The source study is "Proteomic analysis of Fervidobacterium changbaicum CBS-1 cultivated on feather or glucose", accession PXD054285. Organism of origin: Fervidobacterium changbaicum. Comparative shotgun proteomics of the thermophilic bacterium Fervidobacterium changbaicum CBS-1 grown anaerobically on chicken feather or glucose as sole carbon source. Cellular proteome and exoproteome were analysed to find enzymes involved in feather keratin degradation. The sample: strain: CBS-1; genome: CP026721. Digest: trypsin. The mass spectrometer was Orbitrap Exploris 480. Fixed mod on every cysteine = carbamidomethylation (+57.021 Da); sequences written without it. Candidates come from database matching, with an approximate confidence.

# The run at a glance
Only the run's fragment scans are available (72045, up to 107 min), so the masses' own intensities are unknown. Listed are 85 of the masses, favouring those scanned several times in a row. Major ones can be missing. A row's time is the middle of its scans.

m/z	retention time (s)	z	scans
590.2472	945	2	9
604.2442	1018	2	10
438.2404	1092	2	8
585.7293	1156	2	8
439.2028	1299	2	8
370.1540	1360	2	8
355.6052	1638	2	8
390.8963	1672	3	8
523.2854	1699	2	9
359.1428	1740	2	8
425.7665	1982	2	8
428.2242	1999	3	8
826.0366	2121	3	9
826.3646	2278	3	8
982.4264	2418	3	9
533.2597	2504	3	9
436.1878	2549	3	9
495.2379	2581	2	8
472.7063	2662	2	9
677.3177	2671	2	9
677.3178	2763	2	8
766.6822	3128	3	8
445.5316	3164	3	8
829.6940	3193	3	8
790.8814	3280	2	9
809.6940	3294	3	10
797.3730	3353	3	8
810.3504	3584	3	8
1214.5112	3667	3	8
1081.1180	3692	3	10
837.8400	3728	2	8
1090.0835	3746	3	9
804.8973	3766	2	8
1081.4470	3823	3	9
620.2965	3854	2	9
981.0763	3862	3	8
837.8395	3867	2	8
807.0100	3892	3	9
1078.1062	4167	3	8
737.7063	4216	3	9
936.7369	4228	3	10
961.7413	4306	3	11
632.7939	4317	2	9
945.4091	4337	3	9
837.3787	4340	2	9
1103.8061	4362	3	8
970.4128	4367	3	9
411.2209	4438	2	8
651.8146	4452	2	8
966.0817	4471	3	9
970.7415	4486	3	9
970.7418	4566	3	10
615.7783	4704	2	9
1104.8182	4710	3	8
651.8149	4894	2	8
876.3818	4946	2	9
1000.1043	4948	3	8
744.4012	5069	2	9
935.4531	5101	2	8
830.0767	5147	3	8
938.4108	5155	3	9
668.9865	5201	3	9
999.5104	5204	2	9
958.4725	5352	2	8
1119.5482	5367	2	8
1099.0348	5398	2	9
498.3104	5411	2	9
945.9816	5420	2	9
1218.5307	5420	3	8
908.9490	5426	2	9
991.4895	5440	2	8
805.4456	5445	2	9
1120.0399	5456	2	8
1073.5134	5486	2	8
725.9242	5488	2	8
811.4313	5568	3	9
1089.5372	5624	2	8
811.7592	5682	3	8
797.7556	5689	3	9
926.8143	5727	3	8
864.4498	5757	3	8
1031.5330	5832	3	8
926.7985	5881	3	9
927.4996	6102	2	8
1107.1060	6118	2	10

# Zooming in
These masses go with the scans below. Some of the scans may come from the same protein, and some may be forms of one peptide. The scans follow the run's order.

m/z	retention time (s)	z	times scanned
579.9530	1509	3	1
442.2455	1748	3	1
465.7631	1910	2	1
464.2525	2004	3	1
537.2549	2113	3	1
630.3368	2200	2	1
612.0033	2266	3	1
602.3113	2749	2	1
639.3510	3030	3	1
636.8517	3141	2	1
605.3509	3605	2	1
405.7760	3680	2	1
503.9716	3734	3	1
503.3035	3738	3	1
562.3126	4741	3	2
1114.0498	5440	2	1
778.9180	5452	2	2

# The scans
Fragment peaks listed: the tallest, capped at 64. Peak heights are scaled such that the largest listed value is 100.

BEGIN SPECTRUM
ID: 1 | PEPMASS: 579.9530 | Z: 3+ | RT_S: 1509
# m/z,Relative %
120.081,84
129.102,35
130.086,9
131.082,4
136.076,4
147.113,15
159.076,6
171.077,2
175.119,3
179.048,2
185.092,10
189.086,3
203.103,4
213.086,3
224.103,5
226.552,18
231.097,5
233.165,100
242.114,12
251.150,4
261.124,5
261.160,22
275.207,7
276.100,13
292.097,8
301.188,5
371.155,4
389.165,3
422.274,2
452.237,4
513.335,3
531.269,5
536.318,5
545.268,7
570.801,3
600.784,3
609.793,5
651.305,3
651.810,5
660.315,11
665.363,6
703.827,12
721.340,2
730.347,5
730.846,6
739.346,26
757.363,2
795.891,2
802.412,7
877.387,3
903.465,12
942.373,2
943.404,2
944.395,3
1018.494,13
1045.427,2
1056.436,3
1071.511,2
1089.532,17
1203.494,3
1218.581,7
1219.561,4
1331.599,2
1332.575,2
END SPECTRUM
First choice: FIASTEADTHENFKK
Chance of being right: 99%
Other candidates: none
Protein: Enoyl-[acyl-carrier-protein] reductase FabK (fabK, A0ABX5QUX9)
Marked peaks:
120.08	immonium F
129.10	y1-H2O
130.09	y1-NH3
131.08	internal AS-CO
147.11	y1
159.08	internal AS
171.08	internal ST-H2O
189.09	internal ST
203.10	internal TE-CO
213.09	internal TE-H2O
231.10	internal TE
233.17	a2
261.16	b2
275.21	y2
389.17	internal ASTE
422.27	y3
452.24	y7^2
536.32	y4
545.27	y9^2
600.78	y10-H2O^2
609.79	y10^2
651.31	y11-H2O^2
660.32	y11^2
665.36	y5
703.83	y12^2
730.35	y13-H2O^2
730.85	y13-H2O^2 isotope
739.35	y13^2
795.89	y14^2
802.41	y6
903.47	y7
1018.49	y8
1071.51	y9-H2O
1089.53	y9
1218.58	y10

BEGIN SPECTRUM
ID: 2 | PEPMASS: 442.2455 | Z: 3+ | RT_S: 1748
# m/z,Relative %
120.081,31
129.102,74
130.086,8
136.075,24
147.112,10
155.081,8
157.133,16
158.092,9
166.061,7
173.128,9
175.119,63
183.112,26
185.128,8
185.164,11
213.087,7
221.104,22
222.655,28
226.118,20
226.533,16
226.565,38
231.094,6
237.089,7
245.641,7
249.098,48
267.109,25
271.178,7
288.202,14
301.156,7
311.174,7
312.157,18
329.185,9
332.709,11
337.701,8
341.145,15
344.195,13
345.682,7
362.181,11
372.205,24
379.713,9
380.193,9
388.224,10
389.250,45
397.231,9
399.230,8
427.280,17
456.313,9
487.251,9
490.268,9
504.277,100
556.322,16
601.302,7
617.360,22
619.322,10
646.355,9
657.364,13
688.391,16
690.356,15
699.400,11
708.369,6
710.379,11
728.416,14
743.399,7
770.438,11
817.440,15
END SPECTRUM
First choice: EHLKEAIDTIR
Chance of being right: 99%
Other candidates: none
Protein: Enoyl-[acyl-carrier-protein] reductase FabK (fabK, A0ABX5QUX9)
Marked peaks:
157.13	internal AI-CO
158.09	y1-NH3
175.12	y1
185.13	internal AI
245.64	b4-H2O^2
249.10	b2-H2O
267.11	b2
271.18	y2-NH3
288.20	y2
345.68	b6-H2O^2
362.18	b3-H2O
380.19	b3
389.25	y3
399.23	y10^3
487.25	y4-NH3
504.28	y4
617.36	y5
619.32	b5-H2O
688.39	y6
690.36	b6-H2O
708.37	b6
817.44	y7

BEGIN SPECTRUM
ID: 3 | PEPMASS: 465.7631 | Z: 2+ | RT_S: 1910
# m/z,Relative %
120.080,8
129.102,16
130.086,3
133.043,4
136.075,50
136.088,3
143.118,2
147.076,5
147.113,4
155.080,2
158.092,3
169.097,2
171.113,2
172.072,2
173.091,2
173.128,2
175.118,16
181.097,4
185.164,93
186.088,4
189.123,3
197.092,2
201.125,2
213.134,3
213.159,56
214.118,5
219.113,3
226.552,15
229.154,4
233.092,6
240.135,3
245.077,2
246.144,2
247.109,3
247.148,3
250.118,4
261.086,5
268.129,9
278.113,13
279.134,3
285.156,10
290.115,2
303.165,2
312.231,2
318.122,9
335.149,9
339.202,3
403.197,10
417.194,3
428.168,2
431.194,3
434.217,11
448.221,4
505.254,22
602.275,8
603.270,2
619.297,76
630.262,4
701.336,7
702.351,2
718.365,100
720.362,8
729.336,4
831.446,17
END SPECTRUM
First choice: VLVNAVCR
Chance of being right: 99%
Other candidates: none
Protein: Enoyl-[acyl-carrier-protein] reductase FabK (fabK, A0ABX5QUX9)
Marked peaks:
133.04	immonium C(cam)
143.12	internal AV-CO
158.09	y1-NH3
171.11	internal AV
175.12	y1
185.16	a2
186.09	internal NA
213.16	b2
214.12	internal VN
285.16	internal VNA
312.23	b3
318.12	y2-NH3
335.15	y2
417.19	y3-NH3
434.22	y3
505.25	y4
602.28	y5-NH3
619.30	y5
701.34	y6-NH3
718.37	y6
831.45	y7

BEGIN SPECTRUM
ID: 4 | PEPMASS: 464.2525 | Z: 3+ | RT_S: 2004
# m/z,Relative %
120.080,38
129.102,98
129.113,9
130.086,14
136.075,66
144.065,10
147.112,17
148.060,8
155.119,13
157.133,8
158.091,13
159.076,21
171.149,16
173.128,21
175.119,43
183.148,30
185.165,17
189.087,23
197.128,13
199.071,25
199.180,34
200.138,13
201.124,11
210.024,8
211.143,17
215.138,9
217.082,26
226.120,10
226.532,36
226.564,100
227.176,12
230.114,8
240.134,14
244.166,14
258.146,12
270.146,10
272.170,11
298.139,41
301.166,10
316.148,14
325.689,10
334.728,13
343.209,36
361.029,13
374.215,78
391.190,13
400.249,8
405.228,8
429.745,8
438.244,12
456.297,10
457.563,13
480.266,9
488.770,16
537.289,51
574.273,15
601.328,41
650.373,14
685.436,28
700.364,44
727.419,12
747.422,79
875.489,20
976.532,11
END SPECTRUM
First choice: DTVVTGAPLGHPAR
Chance of being right: 99%
Other candidates: none
Protein: Enoyl-[acyl-carrier-protein] reductase FabK (fabK, A0ABX5QUX9)
Marked peaks:
129.11	immonium R
158.09	y1-NH3
175.12	y1
189.09	a2
199.07	b2-H2O
217.08	b2
226.12	internal GAP
230.11	internal TGA
240.13	internal VTG-H2O
258.15	internal VTG
298.14	b3-H2O
316.15	b3
325.69	y6^2
343.21	y3
374.22	y7^2
438.24	y9^2
480.27	y4
488.77	y10^2
537.29	y5
650.37	y6
747.42	y7
875.49	y9
976.53	y10

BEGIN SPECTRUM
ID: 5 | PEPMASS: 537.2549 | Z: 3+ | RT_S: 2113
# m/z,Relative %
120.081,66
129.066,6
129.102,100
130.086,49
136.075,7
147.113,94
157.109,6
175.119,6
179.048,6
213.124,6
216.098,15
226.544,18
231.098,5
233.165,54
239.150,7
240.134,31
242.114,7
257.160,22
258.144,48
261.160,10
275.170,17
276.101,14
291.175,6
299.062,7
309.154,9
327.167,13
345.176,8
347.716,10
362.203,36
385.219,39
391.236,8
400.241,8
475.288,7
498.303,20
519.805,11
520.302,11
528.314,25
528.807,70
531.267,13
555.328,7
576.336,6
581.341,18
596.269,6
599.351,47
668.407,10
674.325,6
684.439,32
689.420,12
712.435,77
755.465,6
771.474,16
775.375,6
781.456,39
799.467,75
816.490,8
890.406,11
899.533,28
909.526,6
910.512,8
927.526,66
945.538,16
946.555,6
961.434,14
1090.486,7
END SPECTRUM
Relative to scan 1, this peptide measures about 128.09 Da lighter. The peaks in common include scan 1's b2 and y1. Moved by the same mass: scan 1's y6 to 674.33 (y5 here), y7 to 775.38 (y6 here), y8 to 890.41 (y7 here), y9 to 961.43 (y8 here), y10 to 1090.49 (y9 here).
First choice: FIASTEADTHENFK
Chance of being right: 99%
Other candidates: none
Protein: Enoyl-[acyl-carrier-protein] reductase FabK (fabK, A0ABX5QUX9)
Marked peaks:
120.08	immonium F
129.10	y1-H2O
130.09	y1-NH3
147.11	y1
233.17	a2
261.16	b2
596.27	y10^2
674.33	y5
775.38	y6
890.41	y7
961.43	y8
1090.49	y9

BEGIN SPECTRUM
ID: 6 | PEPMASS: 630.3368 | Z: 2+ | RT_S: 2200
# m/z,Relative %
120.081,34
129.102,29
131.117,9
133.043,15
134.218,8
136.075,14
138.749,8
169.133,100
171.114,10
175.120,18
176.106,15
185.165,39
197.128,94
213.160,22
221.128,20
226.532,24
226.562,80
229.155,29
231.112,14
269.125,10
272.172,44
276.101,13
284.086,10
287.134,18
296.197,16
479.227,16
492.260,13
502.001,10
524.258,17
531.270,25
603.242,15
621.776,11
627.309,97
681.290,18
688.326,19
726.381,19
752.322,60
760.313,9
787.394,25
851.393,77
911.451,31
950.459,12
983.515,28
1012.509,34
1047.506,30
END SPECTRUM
First choice: VIPVVASDNM[Oxidation]AK
Chance of being right: 99%
Other candidates: none
Protein: Enoyl-[acyl-carrier-protein] reductase FabK (fabK, A0ABX5QUX9)
Marked peaks:
129.10	y1-H2O
185.17	a2
213.16	b2
296.20	internal PVV
479.23	y4
492.26	y10-CH4SO^2
524.26	y10^2
681.29	y6
688.33	y7-CH4SO
752.32	y7
787.39	y8-CH4SO
851.39	y8
950.46	y9
983.52	y10-CH4SO
1047.51	y10

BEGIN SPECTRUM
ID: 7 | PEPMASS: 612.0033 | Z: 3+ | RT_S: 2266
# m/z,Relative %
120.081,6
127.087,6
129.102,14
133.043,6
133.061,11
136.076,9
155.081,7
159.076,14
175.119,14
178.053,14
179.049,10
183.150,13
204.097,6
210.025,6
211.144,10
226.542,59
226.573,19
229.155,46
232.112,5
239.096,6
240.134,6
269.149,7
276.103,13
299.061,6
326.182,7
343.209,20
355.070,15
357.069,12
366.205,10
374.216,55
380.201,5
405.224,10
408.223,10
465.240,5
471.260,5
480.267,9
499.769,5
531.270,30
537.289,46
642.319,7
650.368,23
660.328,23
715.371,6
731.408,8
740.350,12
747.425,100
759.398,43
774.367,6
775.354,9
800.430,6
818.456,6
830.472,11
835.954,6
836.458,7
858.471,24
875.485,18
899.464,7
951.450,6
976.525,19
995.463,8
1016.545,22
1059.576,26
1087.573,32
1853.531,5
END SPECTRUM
Against scan 4, this peptide measures about 443.25 Da heavier. Shared peaks include that scan's y3, y4, y5, y6, y7, y7^2, y9 and y10. Shifted by that mass: scan 4's b2 to 660.33 (b6 here), b3 to 759.40 (b7 here).
First choice: SSIRDTVVTGAPLGHPAR
Chance of being right: 99%
Other candidates: none
Protein: Enoyl-[acyl-carrier-protein] reductase FabK (fabK, A0ABX5QUX9)
Marked peaks:
159.08	internal TG
175.12	y1
183.15	internal PL-CO
211.14	internal PL
269.15	y5^2
326.18	y3-NH3
343.21	y3
374.22	y7^2
380.20	b7^2
405.22	internal PLGH
471.26	b9-H2O^2
480.27	y4
499.77	b10-H2O^2
537.29	y5
642.32	b6-H2O
650.37	y6
660.33	b6
731.41	a7
747.43	y7
759.40	b7
818.46	y8
830.47	y16^2
858.47	b8
875.49	y9
976.53	y10
1016.55	b10
1059.58	a11
1087.57	b11

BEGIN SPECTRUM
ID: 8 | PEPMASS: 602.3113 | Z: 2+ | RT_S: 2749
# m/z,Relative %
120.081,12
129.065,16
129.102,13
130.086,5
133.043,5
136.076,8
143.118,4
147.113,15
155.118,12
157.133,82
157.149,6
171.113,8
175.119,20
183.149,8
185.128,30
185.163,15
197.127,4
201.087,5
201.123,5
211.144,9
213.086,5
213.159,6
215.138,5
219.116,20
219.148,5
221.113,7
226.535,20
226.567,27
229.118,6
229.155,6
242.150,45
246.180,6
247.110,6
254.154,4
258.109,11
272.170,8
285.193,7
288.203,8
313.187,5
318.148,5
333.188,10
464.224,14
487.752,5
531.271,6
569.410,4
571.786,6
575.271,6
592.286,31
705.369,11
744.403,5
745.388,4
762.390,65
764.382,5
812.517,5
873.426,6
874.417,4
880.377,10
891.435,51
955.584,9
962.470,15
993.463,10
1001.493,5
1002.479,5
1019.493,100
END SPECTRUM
First choice: ALGAEGIQMGTR
Chance of being right: 99%
Other candidates: none
Protein: Enoyl-[acyl-carrier-protein] reductase FabK (fabK, A0ABX5QUX9)
Marked peaks:
129.07	internal GA
143.12	internal LG-CO
157.13	a2
171.11	internal LG
175.12	y1
185.13	b2
201.09	internal AE
242.15	b3
258.11	internal GAE
285.19	a4
313.19	b4
333.19	y3
464.22	y4
592.29	y5
705.37	y6
762.39	y7
873.43	y8-H2O
891.44	y8
962.47	y9
1019.49	y10

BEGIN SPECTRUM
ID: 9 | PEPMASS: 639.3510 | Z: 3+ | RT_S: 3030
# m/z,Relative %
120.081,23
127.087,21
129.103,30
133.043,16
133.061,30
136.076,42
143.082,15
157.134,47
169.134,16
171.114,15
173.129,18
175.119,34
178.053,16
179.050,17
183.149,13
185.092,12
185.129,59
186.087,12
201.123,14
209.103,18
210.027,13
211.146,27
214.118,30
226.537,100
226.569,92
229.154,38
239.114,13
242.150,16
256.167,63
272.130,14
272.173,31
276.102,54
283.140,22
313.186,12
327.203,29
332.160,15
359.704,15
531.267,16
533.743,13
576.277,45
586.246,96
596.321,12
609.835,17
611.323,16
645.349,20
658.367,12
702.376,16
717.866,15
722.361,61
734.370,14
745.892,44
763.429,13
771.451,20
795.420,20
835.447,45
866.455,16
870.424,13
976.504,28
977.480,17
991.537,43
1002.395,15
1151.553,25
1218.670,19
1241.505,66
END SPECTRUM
First choice: LAAAVSNAGGLGVIGSGAM[Oxidation]KR
Chance of being right: 99%
Other candidates: none
Protein: Enoyl-[acyl-carrier-protein] reductase FabK (fabK, A0ABX5QUX9)
Marked peaks:
157.13	a2
175.12	y1
185.13	b2
186.09	internal AGG
214.12	internal AAA
242.15	internal AAV
256.17	b3
276.10	internal GAM[Oxidation]
313.19	internal AAAV
327.20	b4
609.84	y13^2
645.35	y14^2
658.37	y7-CH4SO
702.38	y15^2
722.36	y7
745.89	y16^2
763.43	y17-CH4SO^2
771.45	y8-CH4SO
795.42	y17^2
835.45	y8
866.46	y19^2
991.54	y10
1218.67	y13

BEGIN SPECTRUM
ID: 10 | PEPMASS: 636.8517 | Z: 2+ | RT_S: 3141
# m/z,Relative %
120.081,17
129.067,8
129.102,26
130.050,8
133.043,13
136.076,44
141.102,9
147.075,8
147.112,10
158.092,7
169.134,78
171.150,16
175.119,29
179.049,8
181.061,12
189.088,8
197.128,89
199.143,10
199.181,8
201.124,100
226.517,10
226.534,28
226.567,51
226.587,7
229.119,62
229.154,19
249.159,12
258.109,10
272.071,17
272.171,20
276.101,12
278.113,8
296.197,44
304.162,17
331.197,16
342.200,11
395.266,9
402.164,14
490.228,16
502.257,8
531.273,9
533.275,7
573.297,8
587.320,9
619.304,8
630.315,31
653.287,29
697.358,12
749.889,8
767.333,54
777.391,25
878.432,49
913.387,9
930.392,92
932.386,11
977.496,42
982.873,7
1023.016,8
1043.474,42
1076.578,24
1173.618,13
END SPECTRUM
First choice: VPVVTFGAGNPSK
Chance of being right: 99%
Other candidates: none
Protein: Enoyl-[acyl-carrier-protein] reductase FabK (fabK, A0ABX5QUX9)
Marked peaks:
120.08	immonium F
129.10	y1-H2O
147.11	y1
169.13	a2
197.13	b2
296.20	b3
331.20	y3
395.27	b4
502.26	y5
573.30	y6
587.32	y12^2
630.32	y7
777.39	y8
878.43	y9
977.50	y10
1076.58	y11
1173.62	y12

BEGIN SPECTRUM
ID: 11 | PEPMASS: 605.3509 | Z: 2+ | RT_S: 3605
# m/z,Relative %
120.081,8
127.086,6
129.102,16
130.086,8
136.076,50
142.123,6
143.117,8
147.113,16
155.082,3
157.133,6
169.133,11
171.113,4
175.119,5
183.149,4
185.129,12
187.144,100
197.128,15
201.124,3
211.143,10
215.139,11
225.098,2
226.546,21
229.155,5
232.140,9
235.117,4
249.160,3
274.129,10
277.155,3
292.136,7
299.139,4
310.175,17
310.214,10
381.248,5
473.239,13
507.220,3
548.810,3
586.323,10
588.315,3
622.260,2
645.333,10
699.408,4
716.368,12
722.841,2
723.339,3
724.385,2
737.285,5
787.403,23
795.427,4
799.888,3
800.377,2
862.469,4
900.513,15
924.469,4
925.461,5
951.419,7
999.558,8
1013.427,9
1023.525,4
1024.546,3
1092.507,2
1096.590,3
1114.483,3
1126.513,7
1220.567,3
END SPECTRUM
First choice: IPVIAAGGIADGR
Chance of being right: 99%
Other candidates: none
Protein: Enoyl-[acyl-carrier-protein] reductase FabK (fabK, A0ABX5QUX9)
Marked peaks:
175.12	y1
183.15	a2
211.14	b2
232.14	y2
310.21	b3
548.81	y12^2
588.32	y6
645.33	y7
716.37	y8
787.40	y9
999.56	y11
1096.59	y12

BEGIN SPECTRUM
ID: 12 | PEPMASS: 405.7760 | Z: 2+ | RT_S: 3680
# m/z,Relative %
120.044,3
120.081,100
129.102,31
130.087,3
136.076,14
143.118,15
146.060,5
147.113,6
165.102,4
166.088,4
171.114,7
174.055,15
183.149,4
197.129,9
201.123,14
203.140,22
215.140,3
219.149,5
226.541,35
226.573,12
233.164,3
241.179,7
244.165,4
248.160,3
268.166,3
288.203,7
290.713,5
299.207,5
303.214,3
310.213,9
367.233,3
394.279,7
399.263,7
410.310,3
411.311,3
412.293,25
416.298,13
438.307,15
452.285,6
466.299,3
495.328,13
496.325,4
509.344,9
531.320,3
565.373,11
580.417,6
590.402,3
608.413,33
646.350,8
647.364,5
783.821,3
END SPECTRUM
First choice: AVKIPVIA
Chance of being right: 95%
Other candidates: none
Protein: Enoyl-[acyl-carrier-protein] reductase FabK (fabK, A0ABX5QUX9)
Marked peaks:
143.12	a2
171.11	b2
203.14	y2
299.21	b3
310.21	internal IPV
394.28	b4-H2O
399.26	y4
412.29	b4
438.31	internal VKIP
509.34	b5
580.42	a6
590.40	b6-H2O
608.41	b6

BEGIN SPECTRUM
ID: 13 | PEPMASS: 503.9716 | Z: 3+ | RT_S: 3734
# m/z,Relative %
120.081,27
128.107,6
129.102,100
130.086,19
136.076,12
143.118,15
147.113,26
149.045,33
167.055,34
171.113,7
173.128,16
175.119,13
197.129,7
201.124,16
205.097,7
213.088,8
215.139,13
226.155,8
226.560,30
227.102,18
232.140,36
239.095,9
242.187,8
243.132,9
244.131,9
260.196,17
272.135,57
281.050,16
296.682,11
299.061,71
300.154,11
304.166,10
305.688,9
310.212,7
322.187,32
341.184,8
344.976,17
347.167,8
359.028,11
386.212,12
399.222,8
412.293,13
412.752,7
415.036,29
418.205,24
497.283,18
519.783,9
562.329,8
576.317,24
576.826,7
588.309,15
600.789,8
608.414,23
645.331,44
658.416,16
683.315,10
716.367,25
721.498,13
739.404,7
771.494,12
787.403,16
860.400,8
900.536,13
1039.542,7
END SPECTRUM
First choice: AVKIPVIAAGGIADGR isolated at M+2
Chance of being right: 99%
Other candidates: none
Protein: Enoyl-[acyl-carrier-protein] reductase FabK (fabK, A0ABX5QUX9)
Marked peaks:
143.12	a2
171.11	b2
175.12	y1
232.14	y2
300.15	internal IAD
310.21	internal IPV
347.17	y3
412.29	b4
418.21	y4
588.31	y6
608.41	b6
645.33	y7
716.37	y8
721.50	b7
787.40	y9

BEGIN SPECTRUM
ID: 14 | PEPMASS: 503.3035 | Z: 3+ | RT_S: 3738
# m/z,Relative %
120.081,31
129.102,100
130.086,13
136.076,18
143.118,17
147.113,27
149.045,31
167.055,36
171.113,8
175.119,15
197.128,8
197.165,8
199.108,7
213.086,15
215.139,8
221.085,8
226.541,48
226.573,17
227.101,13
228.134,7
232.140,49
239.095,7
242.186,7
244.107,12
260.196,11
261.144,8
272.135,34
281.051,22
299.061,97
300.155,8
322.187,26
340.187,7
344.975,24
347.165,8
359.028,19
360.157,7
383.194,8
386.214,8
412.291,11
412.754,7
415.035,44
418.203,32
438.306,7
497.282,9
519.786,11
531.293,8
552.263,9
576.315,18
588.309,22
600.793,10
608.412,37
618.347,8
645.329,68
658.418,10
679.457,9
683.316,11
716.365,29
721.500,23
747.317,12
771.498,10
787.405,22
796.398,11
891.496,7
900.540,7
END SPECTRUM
Compared with scan 11, this peptide measures about 298.20 Da heavier. Shared peaks include scan 11's y1, y2, y6, y7, y8 and y9. Moved by the same mass: that scan's b3 to 608.41 (b6 here).
First choice: AVKIPVIAAGGIADGR
Chance of being right: 99%
Other candidates: none
Protein: Enoyl-[acyl-carrier-protein] reductase FabK (fabK, A0ABX5QUX9)
Marked peaks:
143.12	a2
171.11	b2
175.12	y1
228.13	internal GGI
232.14	y2
300.16	internal IAD
347.17	y3
412.29	b4
418.20	y4
438.31	internal VKIP
531.29	y5
588.31	y6
608.41	b6
645.33	y7
716.37	y8
721.50	b7
787.41	y9

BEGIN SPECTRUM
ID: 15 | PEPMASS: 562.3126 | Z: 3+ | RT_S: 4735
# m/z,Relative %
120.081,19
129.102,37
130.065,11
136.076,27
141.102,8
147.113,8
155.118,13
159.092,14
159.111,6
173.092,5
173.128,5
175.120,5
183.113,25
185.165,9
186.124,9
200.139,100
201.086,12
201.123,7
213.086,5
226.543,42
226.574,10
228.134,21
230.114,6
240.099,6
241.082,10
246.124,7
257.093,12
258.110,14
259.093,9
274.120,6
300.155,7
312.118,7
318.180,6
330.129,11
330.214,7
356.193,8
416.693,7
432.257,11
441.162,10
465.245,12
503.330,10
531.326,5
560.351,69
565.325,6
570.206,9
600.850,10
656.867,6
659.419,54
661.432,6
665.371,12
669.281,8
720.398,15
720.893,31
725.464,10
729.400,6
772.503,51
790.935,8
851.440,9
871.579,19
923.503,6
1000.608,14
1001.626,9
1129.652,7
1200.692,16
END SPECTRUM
First choice: NLQEAEEVLVGSLRK
Chance of being right: 99%
Other candidates: none
Protein: Enoyl-[acyl-carrier-protein] reductase FabK (fabK, A0ABX5QUX9)
Marked peaks:
129.10	y1-H2O
147.11	y1
173.09	internal EA-CO
173.13	internal SL-CO
183.11	internal SL-H2O
200.14	a2
201.09	internal EA
201.12	internal SL
228.13	b2
230.11	internal QE-CO
240.10	internal QE-H2O
241.08	internal EE-H2O
258.11	internal QE
259.09	internal EE
312.12	internal EAE-H2O
330.13	internal EAE
330.21	y6^2
356.19	b3
503.33	y4
560.35	y5
600.85	y11^2
659.42	y6
665.37	y12^2
720.40	y13-H2O^2
720.89	y13-NH3^2
729.40	y13^2
772.50	y7
871.58	y8
1000.61	y9
1129.65	y10
1200.69	y11

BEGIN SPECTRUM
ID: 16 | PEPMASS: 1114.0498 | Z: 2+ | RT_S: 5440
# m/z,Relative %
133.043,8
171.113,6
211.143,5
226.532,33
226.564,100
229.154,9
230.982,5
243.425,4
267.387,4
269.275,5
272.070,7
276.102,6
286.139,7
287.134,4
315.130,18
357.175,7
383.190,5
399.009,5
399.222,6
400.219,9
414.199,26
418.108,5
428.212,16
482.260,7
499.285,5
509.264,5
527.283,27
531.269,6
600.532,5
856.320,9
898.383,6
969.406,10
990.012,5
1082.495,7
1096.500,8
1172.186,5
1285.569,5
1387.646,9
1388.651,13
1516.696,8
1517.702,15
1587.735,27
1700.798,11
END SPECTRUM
First choice: IGADAVIAEGMESGGHIGEVTTL
Chance of being right: 90%
Other candidates: none
Protein: Enoyl-[acyl-carrier-protein] reductase FabK (fabK, A0ABX5QUX9)
Marked peaks:
171.11	b2
286.14	internal DAV
315.13	internal GADA
357.18	b4
399.22	internal DAVI
400.22	a5
428.21	b5
499.29	a6
509.26	b6-H2O
527.28	b6
1387.65	y14
1388.65	y14 isotope
1516.70	y15
1517.70	y15 isotope
1587.74	y16
1700.80	y17

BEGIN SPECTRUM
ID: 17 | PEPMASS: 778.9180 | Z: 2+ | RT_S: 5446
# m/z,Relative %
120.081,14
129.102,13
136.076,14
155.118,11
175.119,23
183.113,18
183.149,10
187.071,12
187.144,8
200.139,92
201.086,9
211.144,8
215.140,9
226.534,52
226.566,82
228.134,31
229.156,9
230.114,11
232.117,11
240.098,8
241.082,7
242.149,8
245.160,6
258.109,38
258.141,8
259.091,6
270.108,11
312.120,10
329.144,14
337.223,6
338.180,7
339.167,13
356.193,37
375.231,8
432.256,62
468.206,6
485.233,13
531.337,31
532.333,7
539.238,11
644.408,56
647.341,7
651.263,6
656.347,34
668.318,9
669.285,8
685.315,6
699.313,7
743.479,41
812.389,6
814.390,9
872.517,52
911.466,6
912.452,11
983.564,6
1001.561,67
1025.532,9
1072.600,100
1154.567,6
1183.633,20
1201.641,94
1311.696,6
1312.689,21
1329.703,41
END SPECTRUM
Against scan 15, this peptide measures about 128.09 Da lighter. Shared peaks include scan 15's b2 and b3. Moved by the same mass: scan 15's y4 to 375.23 (y3 here), y5 to 432.26 (y4 here), y7 to 644.41 (y6 here), y8 to 743.48 (y7 here), y9 to 872.52 (y8 here).
First choice: NLQEAEEVLVGSLR
Chance of being right: 99%
Other candidates: none
Protein: Enoyl-[acyl-carrier-protein] reductase FabK (fabK, A0ABX5QUX9)
Marked peaks:
175.12	y1
200.14	a2
201.09	internal EA
228.13	b2
230.11	internal QE-CO
240.10	internal QE-H2O
241.08	internal EE-H2O
242.15	internal LQ
258.11	internal QE
259.09	internal EE
329.14	internal QEA
338.18	b3-H2O
339.17	b3-NH3
356.19	b3
375.23	y3
432.26	y4
468.21	b4-NH3
485.23	b4
644.41	y6
656.35	y12-H2O^2
685.32	b6
743.48	y7
872.52	y8
1001.56	y9
1072.60	y10
1183.63	y11-H2O
1201.64	y11
1311.70	y12-H2O
1329.70	y12

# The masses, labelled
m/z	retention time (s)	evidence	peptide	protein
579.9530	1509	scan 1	FIASTEADTHENFKK	fabK
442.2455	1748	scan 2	EHLKEAIDTIR	fabK
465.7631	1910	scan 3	VLVNAVCR	fabK
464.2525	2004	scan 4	DTVVTGAPLGHPAR	fabK
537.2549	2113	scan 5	FIASTEADTHENFK	fabK
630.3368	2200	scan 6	VIPVVASDNM[Oxidation]AK	fabK
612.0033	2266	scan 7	SSIRDTVVTGAPLGHPAR	fabK
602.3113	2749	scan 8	ALGAEGIQMGTR	fabK
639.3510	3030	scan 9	LAAAVSNAGGLGVIGSGAM[Oxidation]KR	fabK
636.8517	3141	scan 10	VPVVTFGAGNPSK	fabK
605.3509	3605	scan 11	IPVIAAGGIADGR	fabK
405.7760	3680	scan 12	AVKIPVIA	fabK
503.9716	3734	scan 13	AVKIPVIAAGGIADGR isolated at M+2	fabK
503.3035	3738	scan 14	AVKIPVIAAGGIADGR	fabK
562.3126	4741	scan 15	NLQEAEEVLVGSLRK	fabK
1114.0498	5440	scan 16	IGADAVIAEGMESGGHIGEVTTL	fabK
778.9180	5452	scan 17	NLQEAEEVLVGSLR	fabK

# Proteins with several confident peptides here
- Scans 1, 2, 3, 4, 5, 6, 7, 8, 9, 10, 11, 12, 13, 14, 15, 16 and 17: 16 peptides of Enoyl-[acyl-carrier-protein] reductase FabK (fabK, A0ABX5QUX9). These scans cover residues 32-63, 93-105, 117-128, 133-179, 186-212, 217-234 and 251-265 of its 315 residues.